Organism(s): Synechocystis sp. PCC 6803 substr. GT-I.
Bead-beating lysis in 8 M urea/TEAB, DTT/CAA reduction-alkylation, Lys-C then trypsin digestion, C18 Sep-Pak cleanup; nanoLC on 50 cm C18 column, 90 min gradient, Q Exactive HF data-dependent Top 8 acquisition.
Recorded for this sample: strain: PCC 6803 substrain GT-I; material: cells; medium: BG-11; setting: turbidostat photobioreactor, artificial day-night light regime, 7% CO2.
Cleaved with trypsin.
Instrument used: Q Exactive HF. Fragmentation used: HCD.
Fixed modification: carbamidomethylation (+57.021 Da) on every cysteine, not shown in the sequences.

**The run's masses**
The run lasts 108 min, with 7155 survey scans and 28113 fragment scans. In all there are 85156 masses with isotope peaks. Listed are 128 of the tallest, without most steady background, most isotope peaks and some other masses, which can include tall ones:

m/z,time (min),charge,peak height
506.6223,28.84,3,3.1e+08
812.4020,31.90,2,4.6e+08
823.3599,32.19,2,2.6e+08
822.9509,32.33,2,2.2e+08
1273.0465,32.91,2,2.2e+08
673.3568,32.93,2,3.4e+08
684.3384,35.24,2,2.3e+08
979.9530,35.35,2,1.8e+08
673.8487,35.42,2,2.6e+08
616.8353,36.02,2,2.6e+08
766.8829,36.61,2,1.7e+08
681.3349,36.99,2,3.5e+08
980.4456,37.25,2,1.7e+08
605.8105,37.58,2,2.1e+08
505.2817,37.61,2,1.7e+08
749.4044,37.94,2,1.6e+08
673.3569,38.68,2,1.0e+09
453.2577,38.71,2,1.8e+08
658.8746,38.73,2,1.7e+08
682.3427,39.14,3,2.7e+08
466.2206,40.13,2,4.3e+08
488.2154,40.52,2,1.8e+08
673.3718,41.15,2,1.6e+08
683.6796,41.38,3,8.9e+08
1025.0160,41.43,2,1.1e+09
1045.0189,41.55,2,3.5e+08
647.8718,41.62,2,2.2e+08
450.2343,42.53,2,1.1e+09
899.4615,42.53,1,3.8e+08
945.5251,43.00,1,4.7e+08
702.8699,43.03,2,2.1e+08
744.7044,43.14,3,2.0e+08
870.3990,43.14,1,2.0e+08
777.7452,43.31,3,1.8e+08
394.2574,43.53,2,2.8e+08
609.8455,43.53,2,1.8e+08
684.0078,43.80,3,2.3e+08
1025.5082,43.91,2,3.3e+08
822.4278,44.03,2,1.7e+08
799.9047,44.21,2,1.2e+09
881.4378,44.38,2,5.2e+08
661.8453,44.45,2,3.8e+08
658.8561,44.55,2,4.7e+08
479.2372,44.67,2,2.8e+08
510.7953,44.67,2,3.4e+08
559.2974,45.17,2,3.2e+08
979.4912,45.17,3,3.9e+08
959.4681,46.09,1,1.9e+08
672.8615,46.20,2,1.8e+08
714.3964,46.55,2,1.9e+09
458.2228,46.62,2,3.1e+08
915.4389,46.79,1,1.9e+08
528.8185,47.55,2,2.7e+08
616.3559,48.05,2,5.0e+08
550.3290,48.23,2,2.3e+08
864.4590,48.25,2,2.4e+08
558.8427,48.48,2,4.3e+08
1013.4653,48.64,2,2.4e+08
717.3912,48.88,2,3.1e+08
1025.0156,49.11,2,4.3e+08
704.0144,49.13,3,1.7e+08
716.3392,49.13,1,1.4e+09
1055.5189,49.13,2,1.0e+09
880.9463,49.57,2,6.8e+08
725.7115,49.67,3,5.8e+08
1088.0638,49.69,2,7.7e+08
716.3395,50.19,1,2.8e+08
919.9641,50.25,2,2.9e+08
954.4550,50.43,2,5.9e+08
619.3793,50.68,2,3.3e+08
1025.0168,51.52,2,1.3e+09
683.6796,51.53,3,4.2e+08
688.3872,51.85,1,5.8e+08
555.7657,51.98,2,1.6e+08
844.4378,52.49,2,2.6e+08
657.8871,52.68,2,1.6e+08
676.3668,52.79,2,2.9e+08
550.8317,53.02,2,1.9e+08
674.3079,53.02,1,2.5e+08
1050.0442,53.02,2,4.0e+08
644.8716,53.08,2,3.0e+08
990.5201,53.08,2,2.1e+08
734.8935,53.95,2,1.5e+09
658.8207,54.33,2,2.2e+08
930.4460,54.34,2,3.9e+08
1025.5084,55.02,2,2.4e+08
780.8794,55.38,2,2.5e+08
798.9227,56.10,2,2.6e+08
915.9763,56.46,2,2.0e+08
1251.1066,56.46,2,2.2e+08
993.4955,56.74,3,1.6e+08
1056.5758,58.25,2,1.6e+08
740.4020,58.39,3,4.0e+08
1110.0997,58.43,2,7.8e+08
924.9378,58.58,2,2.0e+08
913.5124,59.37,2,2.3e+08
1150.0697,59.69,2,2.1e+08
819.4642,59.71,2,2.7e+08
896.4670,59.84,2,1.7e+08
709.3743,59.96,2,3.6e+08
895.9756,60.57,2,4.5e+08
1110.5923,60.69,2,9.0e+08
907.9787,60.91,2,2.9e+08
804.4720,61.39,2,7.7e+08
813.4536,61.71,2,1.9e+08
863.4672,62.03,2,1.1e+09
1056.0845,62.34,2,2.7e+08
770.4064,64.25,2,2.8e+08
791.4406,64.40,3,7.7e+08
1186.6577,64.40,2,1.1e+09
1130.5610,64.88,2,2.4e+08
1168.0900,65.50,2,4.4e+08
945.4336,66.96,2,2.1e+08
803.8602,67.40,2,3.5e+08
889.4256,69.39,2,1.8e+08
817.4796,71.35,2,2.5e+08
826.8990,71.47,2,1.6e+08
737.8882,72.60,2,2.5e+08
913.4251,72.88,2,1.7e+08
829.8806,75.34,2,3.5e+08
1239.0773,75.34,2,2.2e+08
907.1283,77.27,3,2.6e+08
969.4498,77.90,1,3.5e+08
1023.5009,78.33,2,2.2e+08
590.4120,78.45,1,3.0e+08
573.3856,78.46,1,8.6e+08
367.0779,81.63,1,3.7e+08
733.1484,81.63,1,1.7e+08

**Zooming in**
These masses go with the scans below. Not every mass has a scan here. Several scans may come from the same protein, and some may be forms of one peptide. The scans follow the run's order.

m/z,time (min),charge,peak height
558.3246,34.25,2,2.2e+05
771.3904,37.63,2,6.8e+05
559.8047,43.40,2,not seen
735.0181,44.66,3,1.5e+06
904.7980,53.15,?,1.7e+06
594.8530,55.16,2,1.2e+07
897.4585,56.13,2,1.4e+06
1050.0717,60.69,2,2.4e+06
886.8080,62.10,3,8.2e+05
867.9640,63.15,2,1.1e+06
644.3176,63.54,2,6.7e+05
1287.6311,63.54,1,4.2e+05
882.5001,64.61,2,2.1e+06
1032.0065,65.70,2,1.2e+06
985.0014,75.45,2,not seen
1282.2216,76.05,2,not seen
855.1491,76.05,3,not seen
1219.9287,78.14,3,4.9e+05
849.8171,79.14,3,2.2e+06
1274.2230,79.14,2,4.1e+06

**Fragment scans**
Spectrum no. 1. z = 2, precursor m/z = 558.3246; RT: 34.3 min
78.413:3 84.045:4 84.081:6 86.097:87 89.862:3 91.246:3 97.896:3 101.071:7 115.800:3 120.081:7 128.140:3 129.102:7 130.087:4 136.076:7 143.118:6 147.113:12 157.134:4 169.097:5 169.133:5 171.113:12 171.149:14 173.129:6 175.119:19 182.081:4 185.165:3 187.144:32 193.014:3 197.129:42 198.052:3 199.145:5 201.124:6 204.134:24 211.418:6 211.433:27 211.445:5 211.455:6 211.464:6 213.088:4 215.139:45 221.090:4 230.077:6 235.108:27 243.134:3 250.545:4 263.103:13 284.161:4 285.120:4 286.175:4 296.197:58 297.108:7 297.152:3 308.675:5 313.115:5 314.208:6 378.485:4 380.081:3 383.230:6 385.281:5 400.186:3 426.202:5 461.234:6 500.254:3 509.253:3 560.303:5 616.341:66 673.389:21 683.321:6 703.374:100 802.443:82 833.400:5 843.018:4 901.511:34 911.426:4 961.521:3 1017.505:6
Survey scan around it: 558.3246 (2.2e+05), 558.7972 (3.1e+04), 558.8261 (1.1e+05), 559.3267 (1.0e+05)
Ion assignments: y1 +R = 175.119, y6 = 616.341, y6(2+) = 308.675, y7 +S = 703.374, y8 +V = 802.443, y9 +V = 901.511, b2 +LT = 215.139, b3 +V = 314.208, b2-H2O = 197.129, b3-H2O = 296.197, a2 = 187.144, internal-VV-CO = 171.149, internal-TV-CO = 173.129, internal-VV = 199.145, internal-TV = 201.124, internal-VSP = 284.161, internal-VVS = 286.175, internal-VVSP = 383.230, immonium L/I = 86.097
What it could be:
1) LTVVSPSGSLR | 99%
Source protein: Putative carboxypeptidase slr1534 (slr1534, P74220)

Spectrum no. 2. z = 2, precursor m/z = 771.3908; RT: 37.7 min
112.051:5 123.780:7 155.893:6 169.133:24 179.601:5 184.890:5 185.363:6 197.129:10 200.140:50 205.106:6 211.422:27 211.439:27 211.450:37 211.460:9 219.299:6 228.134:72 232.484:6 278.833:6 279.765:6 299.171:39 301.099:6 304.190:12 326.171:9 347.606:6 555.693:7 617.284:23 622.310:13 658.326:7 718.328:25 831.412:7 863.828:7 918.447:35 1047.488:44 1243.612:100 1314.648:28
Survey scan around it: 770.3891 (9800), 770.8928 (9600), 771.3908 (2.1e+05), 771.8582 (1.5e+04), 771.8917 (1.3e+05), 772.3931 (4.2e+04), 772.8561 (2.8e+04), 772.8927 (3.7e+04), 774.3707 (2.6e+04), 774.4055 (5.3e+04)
Ion assignments: y6 = 617.284, y7 +T = 718.328, y8 +I = 831.412, y9 +S = 918.447, y10 +E = 1047.488, y12 +PV = 1243.612, y12(2+) = 622.310, y13 +A = 1314.648, b2 +NI = 228.134, b3 +A = 299.171, a2 = 200.140, internal-PV-CO = 169.133, internal-PV = 197.129, internal-PVE = 326.171
What it could be:
1) NIAPVESITGAGCPR | 99%
Source protein: Histidinol dehydrogenase homolog (slr0682, P72946)

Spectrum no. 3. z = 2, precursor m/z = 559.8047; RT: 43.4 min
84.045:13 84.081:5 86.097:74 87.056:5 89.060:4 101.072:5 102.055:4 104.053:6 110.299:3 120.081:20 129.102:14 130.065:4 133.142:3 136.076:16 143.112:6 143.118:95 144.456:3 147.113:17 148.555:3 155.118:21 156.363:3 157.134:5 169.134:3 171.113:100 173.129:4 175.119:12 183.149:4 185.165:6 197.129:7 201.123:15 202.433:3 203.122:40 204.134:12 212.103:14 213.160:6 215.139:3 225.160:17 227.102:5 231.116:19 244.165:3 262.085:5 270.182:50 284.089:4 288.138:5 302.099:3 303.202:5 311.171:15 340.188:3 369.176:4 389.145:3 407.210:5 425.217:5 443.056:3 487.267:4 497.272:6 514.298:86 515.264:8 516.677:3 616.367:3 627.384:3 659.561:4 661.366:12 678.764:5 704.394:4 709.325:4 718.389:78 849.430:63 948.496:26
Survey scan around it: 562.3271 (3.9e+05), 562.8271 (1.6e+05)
Ion assignments: y1 +K = 147.113, y2 +G = 204.134, y3 +V = 303.202, y5 +PN = 514.298, y6 +F = 661.366, y7 +G = 718.389, y8 +M = 849.430, y8(2+) = 425.217, y9 +V = 948.496, b2 +AV = 171.113, b3 +V = 270.182, y1-H2O = 129.102, y5-NH3 = 497.272, a2 = 143.118, internal-VM-CO = 203.122, internal-PN = 212.103, internal-VM = 231.116, internal-VMG = 288.138, internal-PNV = 311.171, immonium K-NH3 = 84.081, immonium N = 87.056, immonium M = 104.053, immonium F = 120.081
What it could be:
1) AVVMGFPNVGK | 99%
Source protein: Ribosome biogenesis GTPase A (slr0267, P73885)

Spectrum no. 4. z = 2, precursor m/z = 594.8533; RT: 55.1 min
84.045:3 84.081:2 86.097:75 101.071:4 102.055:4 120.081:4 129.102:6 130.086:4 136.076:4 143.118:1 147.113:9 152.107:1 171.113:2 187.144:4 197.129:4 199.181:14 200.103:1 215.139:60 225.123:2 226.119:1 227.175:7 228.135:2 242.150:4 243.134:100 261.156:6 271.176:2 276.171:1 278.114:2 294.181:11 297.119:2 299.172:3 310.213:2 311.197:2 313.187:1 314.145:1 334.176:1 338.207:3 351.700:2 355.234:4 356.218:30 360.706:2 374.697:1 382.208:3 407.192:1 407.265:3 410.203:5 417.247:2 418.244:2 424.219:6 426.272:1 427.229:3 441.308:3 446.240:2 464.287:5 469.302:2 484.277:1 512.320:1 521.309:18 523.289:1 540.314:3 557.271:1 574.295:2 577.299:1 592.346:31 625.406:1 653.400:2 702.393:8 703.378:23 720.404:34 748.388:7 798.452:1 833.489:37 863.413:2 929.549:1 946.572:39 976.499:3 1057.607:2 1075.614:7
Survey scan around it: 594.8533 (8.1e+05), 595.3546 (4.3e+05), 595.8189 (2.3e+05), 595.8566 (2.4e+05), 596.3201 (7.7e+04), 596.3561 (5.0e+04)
Ion assignments: y1 +K = 147.113, y2 +F = 294.181, y3 +L = 407.265, y4 +G = 464.287, y5 +G = 521.309, y5(2+) = 261.156, y6 +A = 592.346, y7 +Q = 720.404, y7(2+) = 360.706, y8 +L = 833.489, y8(2+) = 417.247, y9 +L = 946.572, y10 +E = 1075.614, b2 +LE = 243.134, b3 +L = 356.218, b4 +L = 469.302, y1-H2O = 129.102, y1-NH3 = 130.086, y2-H2O = 276.171, y7-NH3 = 703.378, y9-NH3 = 929.549, y10-H2O = 1057.607, b2-H2O = 225.123, b3-H2O = 338.207, a2 = 215.139, a4 = 441.308, internal-GL-CO = 143.118, internal-GL = 171.113, internal-LL-CO = 199.181, internal-QA = 200.103, internal-LL = 227.175, internal-GGL = 228.135, internal-LQ = 242.150, internal-AGGL = 299.172, internal-LQA = 313.187, internal-QAGG = 314.145, internal-LLQ = 355.234, internal-LLQA = 426.272, internal-ELLQ = 484.277, immonium E-H2O = 84.045, immonium K-NH3 = 84.081, immonium L/I = 86.097, immonium Q = 101.071, immonium E = 102.055, immonium F = 120.081
What it could be:
1) LELLQAGGLFK | 99%
Source protein: Slr2144 protein (slr2144, P73681)

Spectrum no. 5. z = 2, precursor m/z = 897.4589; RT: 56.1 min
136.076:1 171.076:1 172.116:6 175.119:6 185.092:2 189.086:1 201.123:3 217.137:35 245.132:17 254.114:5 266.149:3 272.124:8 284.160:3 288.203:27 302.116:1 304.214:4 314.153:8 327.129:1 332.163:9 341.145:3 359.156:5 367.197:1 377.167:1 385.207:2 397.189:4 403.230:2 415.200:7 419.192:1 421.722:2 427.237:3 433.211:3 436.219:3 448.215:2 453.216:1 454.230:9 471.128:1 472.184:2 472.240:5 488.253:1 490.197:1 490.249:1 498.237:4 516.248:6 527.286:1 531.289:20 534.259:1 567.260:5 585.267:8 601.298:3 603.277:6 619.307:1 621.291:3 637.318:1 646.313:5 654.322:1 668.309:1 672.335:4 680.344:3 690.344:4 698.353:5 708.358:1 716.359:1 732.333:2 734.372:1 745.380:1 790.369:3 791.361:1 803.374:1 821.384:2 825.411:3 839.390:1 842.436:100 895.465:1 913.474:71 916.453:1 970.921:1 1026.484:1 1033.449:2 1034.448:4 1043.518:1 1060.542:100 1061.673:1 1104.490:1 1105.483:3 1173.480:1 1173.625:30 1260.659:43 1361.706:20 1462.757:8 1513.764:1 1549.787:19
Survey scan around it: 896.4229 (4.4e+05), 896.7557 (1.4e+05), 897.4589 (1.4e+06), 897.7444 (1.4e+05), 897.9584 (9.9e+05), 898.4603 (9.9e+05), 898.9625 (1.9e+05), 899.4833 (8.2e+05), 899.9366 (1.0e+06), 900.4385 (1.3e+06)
Ion assignments: y1 +R = 175.119, y2 +L = 288.203, y3 +D = 403.230, y4 +Q = 531.289, y5 +D = 646.313, y6 +V = 745.380, y7 +P = 842.436, y8 +A = 913.474, y9 +F = 1060.542, y10 +L = 1173.625, y11 +S = 1260.659, y12 +T = 1361.706, y13 +T = 1462.757, y14 +S = 1549.787, b2 +MI = 245.132, b3 +S = 332.163, b4 +T = 433.211, b5 +T = 534.259, b6 +S = 621.291, b7 +L = 734.372, y7-NH3 = 825.411, y8-H2O = 895.465, y9-NH3 = 1043.518, b3-H2O = 314.153, b4-H2O = 415.200, b5-H2O = 516.248, b6-H2O = 603.277, b7-H2O = 716.359, a2 = 217.137, internal-ST-H2O = 171.076, internal-ST = 189.086, internal-IS = 201.123, internal-STTS = 377.167
What it could be:
1) MISTTSLFAPVDQDLR | 99%
Source protein: Prenyl transferase (preA, P72580)

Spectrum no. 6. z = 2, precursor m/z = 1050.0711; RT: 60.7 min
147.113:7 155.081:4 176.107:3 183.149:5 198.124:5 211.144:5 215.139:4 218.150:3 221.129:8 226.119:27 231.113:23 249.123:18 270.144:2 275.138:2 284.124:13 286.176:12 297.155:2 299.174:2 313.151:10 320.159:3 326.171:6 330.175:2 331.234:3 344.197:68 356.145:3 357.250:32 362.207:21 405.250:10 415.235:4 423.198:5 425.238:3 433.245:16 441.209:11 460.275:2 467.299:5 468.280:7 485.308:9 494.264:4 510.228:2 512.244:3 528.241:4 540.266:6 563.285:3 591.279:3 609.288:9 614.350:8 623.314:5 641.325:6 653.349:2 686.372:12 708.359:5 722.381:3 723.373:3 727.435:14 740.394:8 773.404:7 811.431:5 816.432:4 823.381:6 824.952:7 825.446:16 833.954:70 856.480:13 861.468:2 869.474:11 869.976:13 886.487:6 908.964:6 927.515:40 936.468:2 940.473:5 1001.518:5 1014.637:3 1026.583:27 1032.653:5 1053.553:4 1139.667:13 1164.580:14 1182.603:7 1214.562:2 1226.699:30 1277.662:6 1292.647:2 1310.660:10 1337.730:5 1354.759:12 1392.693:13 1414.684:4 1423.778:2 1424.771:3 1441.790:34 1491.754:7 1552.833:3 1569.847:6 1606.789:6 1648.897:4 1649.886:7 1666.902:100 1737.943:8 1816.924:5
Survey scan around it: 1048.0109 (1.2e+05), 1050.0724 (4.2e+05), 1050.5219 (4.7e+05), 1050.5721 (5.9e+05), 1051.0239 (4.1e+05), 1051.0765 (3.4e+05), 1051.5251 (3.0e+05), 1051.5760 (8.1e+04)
Ion assignments: y1 +K = 147.113, y3 +PL = 357.250, y4 +Q = 485.308, y5 +E = 614.350, y6 +L = 727.435, y7 +E = 856.480, y8 +A = 927.515, y9 +V = 1026.583, y10 +L = 1139.667, y11 +S = 1226.699, y12 +Q = 1354.759, y13 +S = 1441.790, y14 +Q = 1569.847, y15 +P = 1666.902, y15(2+) = 833.954, y16 +A = 1737.943, y16(2+) = 869.474, b2 +FT = 249.123, b3 +L = 362.207, b4 +A = 433.245, y4-H2O = 467.299, y4-NH3 = 468.280, y12-NH3 = 1337.730, y13-H2O = 1423.778, y13-NH3 = 1424.771, y14-NH3 = 1552.833, y15-H2O = 1648.897, y15-NH3 = 1649.886, y15-H2O(2+) = 824.952, y15-NH3(2+) = 825.446, b2-H2O = 231.113, b3-H2O = 344.197, b4-H2O = 415.235, b6-NH3 = 641.325, a2 = 221.129, a4 = 405.250, internal-PL-CO = 183.149, internal-PQ-CO = 198.124, internal-PL = 211.144, internal-TL = 215.139, internal-PQ = 226.119, internal-TLA = 286.176, internal-APQ = 297.155, internal-PQS = 313.151, internal-PQSQ = 441.209, internal-PQSQS = 528.241, y16(2+)+i = 869.976
What it could be:
1) FTLAPQSQSLVAELEQPLK | 99%
Source protein: Slr2105 protein (slr2105, P73934)

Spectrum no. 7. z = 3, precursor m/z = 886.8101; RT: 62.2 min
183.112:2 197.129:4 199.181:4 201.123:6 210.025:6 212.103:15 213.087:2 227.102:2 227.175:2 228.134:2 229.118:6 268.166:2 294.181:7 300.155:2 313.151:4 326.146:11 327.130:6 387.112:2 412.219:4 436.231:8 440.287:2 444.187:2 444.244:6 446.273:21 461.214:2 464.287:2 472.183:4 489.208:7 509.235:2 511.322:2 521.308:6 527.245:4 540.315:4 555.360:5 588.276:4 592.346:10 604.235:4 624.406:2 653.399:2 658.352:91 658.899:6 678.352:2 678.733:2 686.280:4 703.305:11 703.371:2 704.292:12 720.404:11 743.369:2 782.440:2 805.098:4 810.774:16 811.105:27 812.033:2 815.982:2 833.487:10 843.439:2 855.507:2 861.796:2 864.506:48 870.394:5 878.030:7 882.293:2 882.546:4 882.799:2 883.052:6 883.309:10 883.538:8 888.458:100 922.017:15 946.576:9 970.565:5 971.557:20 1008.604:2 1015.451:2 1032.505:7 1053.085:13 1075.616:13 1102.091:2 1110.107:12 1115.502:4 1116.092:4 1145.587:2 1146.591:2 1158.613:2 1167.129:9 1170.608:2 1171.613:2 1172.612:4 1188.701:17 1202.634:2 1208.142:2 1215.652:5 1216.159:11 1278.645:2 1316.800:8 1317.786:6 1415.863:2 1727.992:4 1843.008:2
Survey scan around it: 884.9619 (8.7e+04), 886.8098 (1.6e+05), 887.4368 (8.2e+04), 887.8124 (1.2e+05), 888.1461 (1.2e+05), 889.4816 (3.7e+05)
Relative to scan 4, the neutral mass is about 1469.72 Da heavier. Recurring here: scan 4's y2, y4, y5, y6, y7, y8, y9 and y10.
Ion assignments: y2 +FK = 294.181, y4 +GL = 464.287, y5 +G = 521.308, y6 +A = 592.346, y7 +Q = 720.404, y8 +L = 833.487, y9 +L = 946.576, y10 +E = 1075.616, y11 +L = 1188.701, y12 +K = 1316.800, y12(2+) = 658.899, y13 +V = 1415.863, y15(2+) +SQ = 815.982, y16 +P = 1727.992, y16(2+) = 864.506, y17(2+) +D = 922.017, y18(2+) +V = 971.557, y19(2+) +Y = 1053.085, y20(2+) +N = 1110.107, y21(2+) +N = 1167.129, y22(2+) +P = 1215.652, y22(3+) = 810.774, b2 +ID = 229.118, b10 = 1115.502, y4-H2O = 446.273, y7-NH3 = 703.371, y16-H2O(2+) = 855.507, y21-NH3(2+) = 1158.613, a2 = 201.123, internal-GGL = 228.134, internal-PSQ = 313.151, internal-PNN = 326.146, internal-DPN = 327.130, internal-PSQV = 412.219, internal-PNNY = 489.208, internal-PSQVK = 540.315, internal-PNNYV = 588.276, internal-PSQVKL = 653.399, internal-PNNYVD = 703.305, y22(3+)+i = 811.105, y22(2+)+i = 1216.159
What it could be:
1) IDPNNYVDPSQVKLELLQAGGLFK | 99%
Source protein: Slr2144 protein (slr2144, P73681)

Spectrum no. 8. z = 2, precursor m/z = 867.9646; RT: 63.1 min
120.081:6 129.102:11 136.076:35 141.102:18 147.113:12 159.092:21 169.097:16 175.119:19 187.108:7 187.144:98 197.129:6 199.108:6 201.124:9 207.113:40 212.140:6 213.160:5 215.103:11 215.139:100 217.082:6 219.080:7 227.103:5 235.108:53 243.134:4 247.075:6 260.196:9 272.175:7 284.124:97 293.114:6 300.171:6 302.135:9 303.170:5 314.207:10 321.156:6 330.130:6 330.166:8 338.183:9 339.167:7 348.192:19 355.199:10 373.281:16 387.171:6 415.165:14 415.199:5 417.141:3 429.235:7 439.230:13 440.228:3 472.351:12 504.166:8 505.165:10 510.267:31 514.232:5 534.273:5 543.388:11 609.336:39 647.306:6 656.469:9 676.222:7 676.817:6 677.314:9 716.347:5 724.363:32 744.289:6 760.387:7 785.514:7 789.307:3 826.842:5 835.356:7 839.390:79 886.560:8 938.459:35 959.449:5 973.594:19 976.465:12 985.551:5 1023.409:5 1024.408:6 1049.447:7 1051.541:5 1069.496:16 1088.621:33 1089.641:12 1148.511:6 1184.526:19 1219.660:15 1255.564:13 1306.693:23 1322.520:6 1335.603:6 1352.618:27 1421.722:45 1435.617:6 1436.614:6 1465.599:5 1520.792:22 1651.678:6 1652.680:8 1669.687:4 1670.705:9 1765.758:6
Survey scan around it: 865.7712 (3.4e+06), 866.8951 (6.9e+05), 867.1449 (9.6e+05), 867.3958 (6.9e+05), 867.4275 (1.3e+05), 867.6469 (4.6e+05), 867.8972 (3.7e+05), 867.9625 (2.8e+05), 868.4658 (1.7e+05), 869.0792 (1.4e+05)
Ion assignments: y1 +K = 147.113, y2 +L = 260.196, y3 +L = 373.281, y4 +V = 472.351, y5 +A = 543.388, y6 +L = 656.469, y7 +E = 785.514, y8 +T = 886.560, y9 +S = 973.594, y10 +D = 1088.621, y11 +M = 1219.660, y12 +S = 1306.693, y13 +D = 1421.722, y14 +V = 1520.792, b2 +TL = 215.139, b3 +V = 314.207, b4 +D = 429.235, b6 +SM = 647.306, y1-H2O = 129.102, b2-H2O = 197.129, a2 = 187.144, internal-VDS-H2O = 284.124, internal-VDS = 302.135
What it could be:
1) TLVDSMDSTELAVLLK | 99%
Source protein: Uncharacterized protein (slr5071, Q6ZEQ9)

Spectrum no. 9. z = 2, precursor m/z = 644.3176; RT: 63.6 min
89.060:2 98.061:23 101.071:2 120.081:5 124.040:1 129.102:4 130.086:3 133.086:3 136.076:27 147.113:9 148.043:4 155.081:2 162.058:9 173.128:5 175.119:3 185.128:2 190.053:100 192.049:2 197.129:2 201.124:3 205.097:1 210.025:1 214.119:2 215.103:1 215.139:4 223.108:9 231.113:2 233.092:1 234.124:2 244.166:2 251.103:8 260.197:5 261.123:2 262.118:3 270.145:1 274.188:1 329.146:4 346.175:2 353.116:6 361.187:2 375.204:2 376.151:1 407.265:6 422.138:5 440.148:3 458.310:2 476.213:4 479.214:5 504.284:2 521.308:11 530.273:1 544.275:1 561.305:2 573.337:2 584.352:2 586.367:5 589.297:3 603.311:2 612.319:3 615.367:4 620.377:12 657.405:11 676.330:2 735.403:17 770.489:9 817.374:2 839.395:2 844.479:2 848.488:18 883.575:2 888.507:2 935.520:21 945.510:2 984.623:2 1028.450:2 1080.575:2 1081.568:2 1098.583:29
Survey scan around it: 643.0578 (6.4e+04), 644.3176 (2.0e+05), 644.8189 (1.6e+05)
Ion assignments: y1 +K = 147.113, y2 +L = 260.197, y3 +F = 407.265, y4 +N = 521.308, y5 +V = 620.377, y6 +D = 735.403, y7 +L = 848.488, y8 +S = 935.520, y9 +Y = 1098.583, b1 +(ac)-M(ox) = 190.053, b2 +Y = 353.116, b3 +S = 440.148, y1-H2O = 129.102, y1-NH3 = 130.086, y4-NH3 = 504.284, y9-H2O = 1080.575, b3-CH4SO = 376.151, b3-H2O = 422.138, b7-CH4SO = 817.374, a1 = 162.058, precursor-CH4SO(2+) = 612.319, internal-SL-CO = 173.128, internal-SL = 201.124, internal-VN = 214.119, internal-DV = 215.103, internal-YS-CO = 223.108, internal-YS-H2O = 233.092, internal-NF-CO = 234.124, internal-YS = 251.103, internal-NF = 262.118, internal-DVN = 329.146, internal-VNF = 361.187, internal-NFL = 375.204, internal-DVNF = 476.213, internal-YSLD = 479.214, immonium F = 120.081, immonium Y = 136.076
What it could be:
1) (ac)-M(ox)YSLDVNFLK | 99%
Source protein: Slr1275 protein (slr1275, P74187)

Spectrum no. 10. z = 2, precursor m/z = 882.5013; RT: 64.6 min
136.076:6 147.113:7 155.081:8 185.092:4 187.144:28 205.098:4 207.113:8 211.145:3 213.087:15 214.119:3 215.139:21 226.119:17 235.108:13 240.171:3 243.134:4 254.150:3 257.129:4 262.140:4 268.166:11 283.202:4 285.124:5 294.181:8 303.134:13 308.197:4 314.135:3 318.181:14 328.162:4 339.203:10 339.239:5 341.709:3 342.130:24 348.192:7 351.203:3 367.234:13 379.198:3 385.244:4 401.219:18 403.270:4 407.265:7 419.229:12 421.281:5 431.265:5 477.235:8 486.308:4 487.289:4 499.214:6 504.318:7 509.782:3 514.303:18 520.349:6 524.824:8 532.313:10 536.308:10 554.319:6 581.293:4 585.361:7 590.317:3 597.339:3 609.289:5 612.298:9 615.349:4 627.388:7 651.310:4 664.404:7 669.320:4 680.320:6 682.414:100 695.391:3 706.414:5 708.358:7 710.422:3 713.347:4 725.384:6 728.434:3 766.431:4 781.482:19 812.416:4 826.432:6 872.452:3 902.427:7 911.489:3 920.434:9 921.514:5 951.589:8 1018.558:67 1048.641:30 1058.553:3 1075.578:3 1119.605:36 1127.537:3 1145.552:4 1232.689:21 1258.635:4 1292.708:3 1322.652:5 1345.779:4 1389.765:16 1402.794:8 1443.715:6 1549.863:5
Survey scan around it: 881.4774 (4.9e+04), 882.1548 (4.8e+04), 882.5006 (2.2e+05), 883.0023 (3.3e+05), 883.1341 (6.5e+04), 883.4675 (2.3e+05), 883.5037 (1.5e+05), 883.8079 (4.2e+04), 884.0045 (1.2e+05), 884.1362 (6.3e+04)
Ion assignments: y1 +K = 147.113, y2 +F = 294.181, y3 +I = 407.265, y4 +I = 520.349, y6 +GE = 706.414, y9 +PSQ = 1018.558, y9(2+) = 509.782, y10 +T = 1119.605, y11 +L = 1232.689, y12 +L = 1345.779, y13 +G = 1402.794, y14 +F = 1549.863, b2 +TI = 215.139, b4 +FG = 419.229, b5 +L = 532.313, y14-H2O(2+) = 766.431, b4-H2O = 401.219, b5-H2O = 514.303, b6-H2O = 627.388, b7-H2O = 728.434, a2 = 187.144, a5 = 504.318, internal-IFG = 318.181, internal-GLLT = 385.244, internal-IFGL = 431.265, internal-PSQGE = 499.214, internal-PSQGEI = 612.298
What it could be:
1) TIFGLLTPSQGEIIFK | 99%
Source protein: High-affinity branched-chain amino acid transport ATP-binding protein BraG (livF, P73650)

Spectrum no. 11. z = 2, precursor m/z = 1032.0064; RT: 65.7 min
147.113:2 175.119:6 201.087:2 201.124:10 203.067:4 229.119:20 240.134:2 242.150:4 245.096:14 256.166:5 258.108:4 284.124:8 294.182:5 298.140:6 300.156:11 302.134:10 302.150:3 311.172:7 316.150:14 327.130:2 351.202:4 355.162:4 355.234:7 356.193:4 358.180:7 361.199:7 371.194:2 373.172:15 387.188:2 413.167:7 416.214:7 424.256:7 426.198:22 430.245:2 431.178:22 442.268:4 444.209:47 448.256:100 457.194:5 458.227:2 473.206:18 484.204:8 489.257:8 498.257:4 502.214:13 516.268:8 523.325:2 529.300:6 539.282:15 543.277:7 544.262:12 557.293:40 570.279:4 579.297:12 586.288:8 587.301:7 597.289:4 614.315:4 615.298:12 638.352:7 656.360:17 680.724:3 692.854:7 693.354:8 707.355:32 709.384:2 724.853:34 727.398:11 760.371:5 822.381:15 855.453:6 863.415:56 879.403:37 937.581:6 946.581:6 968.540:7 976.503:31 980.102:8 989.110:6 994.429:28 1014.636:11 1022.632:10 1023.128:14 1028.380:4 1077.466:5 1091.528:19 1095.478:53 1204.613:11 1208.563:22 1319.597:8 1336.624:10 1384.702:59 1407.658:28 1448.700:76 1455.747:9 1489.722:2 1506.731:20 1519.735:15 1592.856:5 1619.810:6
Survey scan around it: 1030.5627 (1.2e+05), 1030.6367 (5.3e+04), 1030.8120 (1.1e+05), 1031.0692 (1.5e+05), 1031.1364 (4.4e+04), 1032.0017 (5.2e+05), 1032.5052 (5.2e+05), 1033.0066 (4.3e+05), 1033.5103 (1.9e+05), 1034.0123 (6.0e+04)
Ion assignments: y1 +R = 175.119, y2 +W = 361.199, y3 +Q = 489.257, y6 +PNY = 863.415, y7 +L = 976.503, y8 +D = 1091.528, y9 +L = 1204.613, y11 +PM(ox) = 1448.700, y11(2+) = 724.853, y12 +A = 1519.735, y12(2+) = 760.371, b2 +DL = 229.119, b3 +S = 316.150, b4 +D = 431.178, b5 +L = 544.262, b6 +A = 615.298, y11-CH4SO = 1384.702, y11-CH4SO(2+) = 692.854, y12-CH4SO = 1455.747, b3-H2O = 298.140, b4-H2O = 413.167, b6-H2O = 597.289, a2 = 201.124, a5 = 516.268, a6 = 587.301, internal-DLA = 300.156, internal-PM(ox)L = 358.180, internal-SDLA = 387.188, internal-PM(ox)LD = 473.206, internal-PM(ox)LDL = 586.288, y11-CH4SO(2+)+i = 693.354
What it could be:
1) DLSDLAPM(ox)LDLPNYQWR | 90%
Source protein: Serine esterase (sll1284, P73192)

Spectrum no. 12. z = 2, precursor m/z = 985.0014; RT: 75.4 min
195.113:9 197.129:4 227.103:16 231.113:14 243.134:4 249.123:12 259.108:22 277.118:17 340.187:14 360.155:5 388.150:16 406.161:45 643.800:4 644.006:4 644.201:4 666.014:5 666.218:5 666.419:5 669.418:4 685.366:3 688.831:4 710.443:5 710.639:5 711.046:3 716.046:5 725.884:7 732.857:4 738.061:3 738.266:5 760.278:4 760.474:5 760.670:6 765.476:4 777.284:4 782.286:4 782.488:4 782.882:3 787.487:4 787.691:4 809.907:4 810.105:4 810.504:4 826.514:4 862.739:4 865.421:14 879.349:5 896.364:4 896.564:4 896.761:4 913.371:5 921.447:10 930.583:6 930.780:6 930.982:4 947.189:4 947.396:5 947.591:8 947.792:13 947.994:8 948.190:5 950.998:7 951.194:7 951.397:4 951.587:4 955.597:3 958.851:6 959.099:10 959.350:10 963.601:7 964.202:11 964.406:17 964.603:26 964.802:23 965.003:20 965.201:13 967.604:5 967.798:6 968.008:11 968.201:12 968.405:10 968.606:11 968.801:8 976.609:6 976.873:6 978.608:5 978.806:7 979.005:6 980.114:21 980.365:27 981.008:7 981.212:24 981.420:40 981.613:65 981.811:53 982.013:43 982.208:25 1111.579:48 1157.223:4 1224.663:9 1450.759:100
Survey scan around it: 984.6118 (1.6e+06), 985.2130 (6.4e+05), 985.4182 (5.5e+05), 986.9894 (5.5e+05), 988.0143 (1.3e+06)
Ion assignments: y5 = 685.366, y9 = 1111.579, y10 +L = 1224.663, y12 +PE = 1450.759, y12(2+) = 725.884, b2 +EF = 277.118, b3 +E = 406.161, b2-H2O = 259.108, b3-H2O = 388.150, a2 = 249.123, internal-EIP = 340.187
What it could be:
1) EFEIPELPSEIYSIFR | 90%
Source protein: Sll0441 protein (sll0441, P74688)

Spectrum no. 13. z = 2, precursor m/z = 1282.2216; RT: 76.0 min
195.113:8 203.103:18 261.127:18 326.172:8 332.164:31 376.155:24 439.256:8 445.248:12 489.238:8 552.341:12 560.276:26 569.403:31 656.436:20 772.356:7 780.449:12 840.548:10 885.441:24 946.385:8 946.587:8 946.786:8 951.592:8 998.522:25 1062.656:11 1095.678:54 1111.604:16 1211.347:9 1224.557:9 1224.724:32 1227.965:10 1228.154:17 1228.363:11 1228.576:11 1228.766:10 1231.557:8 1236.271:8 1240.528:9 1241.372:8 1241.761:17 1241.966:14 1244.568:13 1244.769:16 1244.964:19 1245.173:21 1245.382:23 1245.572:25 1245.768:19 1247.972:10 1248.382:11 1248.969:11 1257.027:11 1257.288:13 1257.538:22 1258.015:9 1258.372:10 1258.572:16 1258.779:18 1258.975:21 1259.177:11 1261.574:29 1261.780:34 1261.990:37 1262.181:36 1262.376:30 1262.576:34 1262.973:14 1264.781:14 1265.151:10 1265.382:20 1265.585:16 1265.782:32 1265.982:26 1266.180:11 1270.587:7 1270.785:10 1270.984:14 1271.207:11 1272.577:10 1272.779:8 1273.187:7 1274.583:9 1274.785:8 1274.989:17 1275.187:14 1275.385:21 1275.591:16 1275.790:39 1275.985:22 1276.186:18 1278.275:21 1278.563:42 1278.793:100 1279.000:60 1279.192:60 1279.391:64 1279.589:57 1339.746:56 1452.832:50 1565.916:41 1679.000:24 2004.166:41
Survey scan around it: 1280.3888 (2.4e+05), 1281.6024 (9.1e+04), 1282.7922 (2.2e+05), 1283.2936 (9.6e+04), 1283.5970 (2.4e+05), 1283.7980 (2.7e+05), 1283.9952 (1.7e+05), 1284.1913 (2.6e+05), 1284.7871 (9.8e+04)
Ion assignments: y5 = 569.403, y6 +S = 656.436, y8 +AL = 840.548, y11 +PSA = 1095.678, y12 +E = 1224.724, y13 +D = 1339.746, y14 +L = 1452.832, y15 +L = 1565.916, y16 +L = 1679.000, y19 +PDL = 2004.166, b3 +ALM(ox) = 332.164, b4 +L = 445.248, b5 +D = 560.276, b7 +PD = 772.356, b8 +L = 885.441, b9 +L = 998.522, b10 +L = 1111.604, internal-LDP = 326.172, internal-M(ox)LD = 376.155, internal-PDLL = 439.256, internal-LM(ox)LD = 489.238, internal-PDLLL = 552.341
What it could be:
1) ALM(ox)LDPDLLLLDEPSAALSPILVK | 99%
Source protein: High-affinity branched-chain amino acid transport ATP-binding protein BraG (livF, P73650)

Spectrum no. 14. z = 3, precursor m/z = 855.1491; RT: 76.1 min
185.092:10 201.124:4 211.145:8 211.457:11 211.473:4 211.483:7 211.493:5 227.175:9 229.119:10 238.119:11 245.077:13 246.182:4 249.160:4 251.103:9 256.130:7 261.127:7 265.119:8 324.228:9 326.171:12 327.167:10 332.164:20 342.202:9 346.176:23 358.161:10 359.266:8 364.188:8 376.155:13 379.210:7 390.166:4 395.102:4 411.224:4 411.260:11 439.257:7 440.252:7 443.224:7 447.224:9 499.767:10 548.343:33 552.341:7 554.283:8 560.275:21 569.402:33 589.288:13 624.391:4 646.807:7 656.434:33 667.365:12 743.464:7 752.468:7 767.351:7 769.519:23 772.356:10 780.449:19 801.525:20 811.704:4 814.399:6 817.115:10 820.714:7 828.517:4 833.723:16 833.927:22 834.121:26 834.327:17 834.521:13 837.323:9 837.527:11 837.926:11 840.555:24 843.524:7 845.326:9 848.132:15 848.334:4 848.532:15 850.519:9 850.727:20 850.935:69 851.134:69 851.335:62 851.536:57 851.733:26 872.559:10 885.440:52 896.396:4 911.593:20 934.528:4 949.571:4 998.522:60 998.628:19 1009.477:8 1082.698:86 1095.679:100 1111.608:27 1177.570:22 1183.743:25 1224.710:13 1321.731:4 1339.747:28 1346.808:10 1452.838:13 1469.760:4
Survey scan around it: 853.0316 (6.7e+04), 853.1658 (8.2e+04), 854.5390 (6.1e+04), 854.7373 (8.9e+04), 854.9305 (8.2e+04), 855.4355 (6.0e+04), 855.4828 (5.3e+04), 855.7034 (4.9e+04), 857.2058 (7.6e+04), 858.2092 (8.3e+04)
Same neutral mass as scan 13, in a different charge state and at about the same time. Shared peaks include that scan's b9, b10, y5, y6, y8, y11, y13 and y14.
Ion assignments: y2 +VK = 246.182, y3 +L = 359.266, y5 +PI = 569.402, y6 +S = 656.434, y7 +L = 769.519, y8 +A = 840.555, y9 +A = 911.593, y10 +S = 998.628, y11 +P = 1095.679, y11(2+) = 548.343, y13 +DE = 1339.747, y14 +L = 1452.838, b3 +ALM(ox) = 332.164, b5 +LD = 560.275, b7 +PD = 772.356, b8 +L = 885.440, b9 +L = 998.522, b10 +L = 1111.608, b9-CH4SO = 934.528, internal-PSA-H2O = 238.119, internal-PSA = 256.130, internal-PIL = 324.228, internal-LDP = 326.171, internal-PSAA = 327.167, internal-DLL = 342.202, internal-LDE = 358.161, internal-M(ox)LD = 376.155, internal-LSPI = 411.260, internal-PDLL = 439.257, internal-PSAAL = 440.252, internal-PDLLL = 552.341
What it could be:
1) ALM(ox)LDPDLLLLDEPSAALSPILVK | 99%
Source protein: High-affinity branched-chain amino acid transport ATP-binding protein BraG (livF, P73650)
Likely co-fragmented peptide: YSIYTPLAPLLFLAK [z=2] - b2 = 251.103, b3 = 364.188, y7 = 801.525, y8 = 872.559, y10 = 1082.698, y11 = 1183.743, y12 = 1346.808

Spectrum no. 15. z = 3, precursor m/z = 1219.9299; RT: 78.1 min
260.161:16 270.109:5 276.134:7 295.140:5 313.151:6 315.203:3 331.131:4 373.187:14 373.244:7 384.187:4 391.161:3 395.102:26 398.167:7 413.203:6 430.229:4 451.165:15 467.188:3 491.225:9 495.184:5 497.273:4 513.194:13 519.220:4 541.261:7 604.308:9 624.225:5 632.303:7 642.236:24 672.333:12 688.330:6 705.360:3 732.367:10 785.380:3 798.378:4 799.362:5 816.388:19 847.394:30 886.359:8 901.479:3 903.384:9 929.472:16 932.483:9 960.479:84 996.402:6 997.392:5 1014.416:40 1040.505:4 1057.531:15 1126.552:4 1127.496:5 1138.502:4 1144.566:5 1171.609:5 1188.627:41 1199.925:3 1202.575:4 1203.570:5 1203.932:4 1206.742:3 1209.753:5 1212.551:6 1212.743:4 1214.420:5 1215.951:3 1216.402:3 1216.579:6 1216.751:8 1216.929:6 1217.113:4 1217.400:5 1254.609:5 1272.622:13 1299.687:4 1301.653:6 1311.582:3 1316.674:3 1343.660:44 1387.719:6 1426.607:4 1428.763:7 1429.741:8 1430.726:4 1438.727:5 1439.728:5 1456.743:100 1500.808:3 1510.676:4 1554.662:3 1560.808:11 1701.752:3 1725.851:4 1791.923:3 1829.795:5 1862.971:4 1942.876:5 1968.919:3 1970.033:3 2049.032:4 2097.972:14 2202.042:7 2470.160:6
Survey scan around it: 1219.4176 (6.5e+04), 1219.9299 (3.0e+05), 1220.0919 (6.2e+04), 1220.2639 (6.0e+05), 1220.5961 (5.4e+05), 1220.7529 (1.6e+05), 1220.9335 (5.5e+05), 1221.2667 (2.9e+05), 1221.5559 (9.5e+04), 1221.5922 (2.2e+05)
Ion assignments: y2 +QL = 260.161, y3 +I = 373.244, y10 = 1188.627, y11 +Q = 1316.674, y13 +PF = 1560.808, y19 = 2202.042, b4 = 491.225, b5 +I = 604.308, b6 +Q = 732.367, b7 +D = 847.394, b8 +L = 960.479, b9 +P = 1057.531, b10 +S = 1144.566, b11 +Q = 1272.622, b12 +A = 1343.660, b12(2+) = 672.333, b13 +L = 1456.743, b16 +PGD = 1725.851, b18 +QD = 1968.919, b19 +E = 2097.972, b22 +PFQ = 2470.160, y10-NH3 = 1171.609, b9-NH3 = 1040.505, b10-H2O = 1126.552, b11-H2O = 1254.609, b13-H2O = 1438.727, b13-NH3 = 1439.728, a8 = 932.483, internal-PGD = 270.109, internal-FQ = 276.134, internal-PSQ-H2O = 295.140, internal-PSQ = 313.151, internal-PFQ = 373.187, internal-PSQA = 384.187, internal-DQF = 391.161, internal-PGDQ = 398.167, internal-DLPS = 413.203, internal-PSQAL = 497.273, internal-PGDQD = 513.194, internal-DQFQ = 519.220, internal-PSLDQ = 541.261, internal-PGDQDE = 642.236, internal-PSLDQF = 688.330
What it could be:
1) (pyro)-QEIHIQDLPSQALPGDQDEPFQPSLDQFQIQL | 99%
Source protein: Slr1127 protein (slr1127, P72654)

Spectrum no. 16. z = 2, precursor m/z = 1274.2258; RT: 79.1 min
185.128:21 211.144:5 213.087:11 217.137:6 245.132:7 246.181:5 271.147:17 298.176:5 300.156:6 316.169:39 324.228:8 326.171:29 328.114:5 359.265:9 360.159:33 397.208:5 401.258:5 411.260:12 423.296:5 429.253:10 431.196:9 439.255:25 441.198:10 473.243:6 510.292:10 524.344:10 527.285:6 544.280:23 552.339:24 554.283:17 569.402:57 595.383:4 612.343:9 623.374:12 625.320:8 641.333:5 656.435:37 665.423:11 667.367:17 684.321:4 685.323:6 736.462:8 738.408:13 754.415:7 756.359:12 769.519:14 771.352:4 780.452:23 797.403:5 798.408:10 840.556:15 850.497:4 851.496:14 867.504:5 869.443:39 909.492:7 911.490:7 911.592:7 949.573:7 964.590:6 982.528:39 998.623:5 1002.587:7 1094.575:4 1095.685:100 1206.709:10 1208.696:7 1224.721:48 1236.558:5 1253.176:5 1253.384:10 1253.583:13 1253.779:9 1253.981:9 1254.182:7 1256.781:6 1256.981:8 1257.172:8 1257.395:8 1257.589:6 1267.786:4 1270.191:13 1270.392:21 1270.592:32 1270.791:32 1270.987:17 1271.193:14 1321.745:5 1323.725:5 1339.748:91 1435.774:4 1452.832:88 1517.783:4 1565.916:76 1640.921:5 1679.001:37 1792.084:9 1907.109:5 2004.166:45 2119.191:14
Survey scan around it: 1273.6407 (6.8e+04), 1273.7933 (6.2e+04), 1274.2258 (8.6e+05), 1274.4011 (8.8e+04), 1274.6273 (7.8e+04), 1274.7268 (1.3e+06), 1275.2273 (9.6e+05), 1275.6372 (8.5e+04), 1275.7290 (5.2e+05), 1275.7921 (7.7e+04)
Compared with scan 14, this peptide measures about 15.99 Da lighter. Recurring here: that scan's y6, y7, y8, y9, y10, y11, y13 and y14. Shifted by that mass: scan 14's b3 to 316.169, b5 to 544.280, b7 to 756.359, b8 to 869.443, b9 to 982.528.
Ion assignments: y2 +VK = 246.181, y3 +L = 359.265, y5 +PI = 569.402, y6 +S = 656.435, y7 +L = 769.519, y8 +A = 840.556, y9 +A = 911.592, y10 +S = 998.623, y11 +P = 1095.685, y12 +E = 1224.721, y13 +D = 1339.748, y14 +L = 1452.832, y15 +L = 1565.916, y16 +L = 1679.001, y17 +L = 1792.084, y18 +D = 1907.109, y19 +P = 2004.166, y19(2+) = 1002.587, y20 +D = 2119.191, b2 +AL = 185.128, b3 +M = 316.169, b4 +L = 429.253, b5 +D = 544.280, b6 +P = 641.333, b7 +D = 756.359, b8 +L = 869.443, b9 +L = 982.528, b11 +LL = 1208.696, b12 +D = 1323.725, y12-H2O = 1206.709, y13-H2O = 1321.745, a4 = 401.258, internal-PI = 211.144, internal-DP = 213.087, internal-LM-CO = 217.137, internal-LM = 245.132, internal-LSP = 298.176, internal-PIL = 324.228, internal-LDP = 326.171, internal-DPD = 328.114, internal-MLD = 360.159, internal-LSPI = 411.260, internal-PILV = 423.296, internal-PDLL = 439.255, internal-LDPD = 441.198, internal-LMLD = 473.243, internal-PSAALS = 527.285, internal-PDLLL = 552.339, internal-PDLLLL = 665.423
What it could be:
1) ALMLDPDLLLLDEPSAALSPILVK | 99%
Source protein: High-affinity branched-chain amino acid transport ATP-binding protein BraG (livF, P73650)

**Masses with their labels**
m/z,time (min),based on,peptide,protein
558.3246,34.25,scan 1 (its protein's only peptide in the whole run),LTVVSPSGSLR,slr1534 (rests on one peptide)
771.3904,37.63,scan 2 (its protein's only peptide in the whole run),NIAPVESITGAGCPR,slr0682 (rests on one peptide)
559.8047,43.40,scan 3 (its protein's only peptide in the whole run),AVVMGFPNVGK,Ribosome biogenesis GTPase A (P73885) (rests on one peptide)
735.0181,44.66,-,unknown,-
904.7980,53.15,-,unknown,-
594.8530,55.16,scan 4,LELLQAGGLFK,Slr2144 protein (P73681)
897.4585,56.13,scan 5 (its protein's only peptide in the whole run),MISTTSLFAPVDQDLR,preA (rests on one peptide)
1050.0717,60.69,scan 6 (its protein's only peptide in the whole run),FTLAPQSQSLVAELEQPLK,Slr2105 protein (P73934) (rests on one peptide)
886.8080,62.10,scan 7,IDPNNYVDPSQVKLELLQAGGLFK,Slr2144 protein (P73681)
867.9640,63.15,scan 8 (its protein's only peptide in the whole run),TLVDSMDSTELAVLLK,Uncharacterized protein (Q6ZEQ9) (rests on one peptide)
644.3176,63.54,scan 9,(ac)-M(ox)YSLDVNFLK,Slr1275 protein (P74187)
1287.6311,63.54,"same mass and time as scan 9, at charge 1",(ac)-M(ox)YSLDVNFLK,Slr1275 protein (P74187)
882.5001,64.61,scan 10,TIFGLLTPSQGEIIFK,livF
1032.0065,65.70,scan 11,DLSDLAPM(ox)LDLPNYQWR,Serine esterase (P73192)
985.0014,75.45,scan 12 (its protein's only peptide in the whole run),EFEIPELPSEIYSIFR,Sll0441 protein (P74688) (rests on one peptide)
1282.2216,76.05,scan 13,ALM(ox)LDPDLLLLDEPSAALSPILVK,livF
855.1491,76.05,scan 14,ALM(ox)LDPDLLLLDEPSAALSPILVK,livF
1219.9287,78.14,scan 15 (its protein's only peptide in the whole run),(pyro)-QEIHIQDLPSQALPGDQDEPFQPSLDQFQIQL,Slr1127 protein (P72654) (rests on one peptide)
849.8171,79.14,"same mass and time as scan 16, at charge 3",ALMLDPDLLLLDEPSAALSPILVK,livF
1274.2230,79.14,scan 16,ALMLDPDLLLLDEPSAALSPILVK,livF

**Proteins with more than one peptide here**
- Scans 4 and 7: 2 peptides of Slr2144 protein (slr2144, P73681). These scans cover residues 246-269 of its 301 residues.
- Scans 10, 13, 14 and 16: 2 peptides of High-affinity branched-chain amino acid transport ATP-binding protein BraG (livF, P73650). These scans cover residues 50-65 and 150-173 of its 240 residues.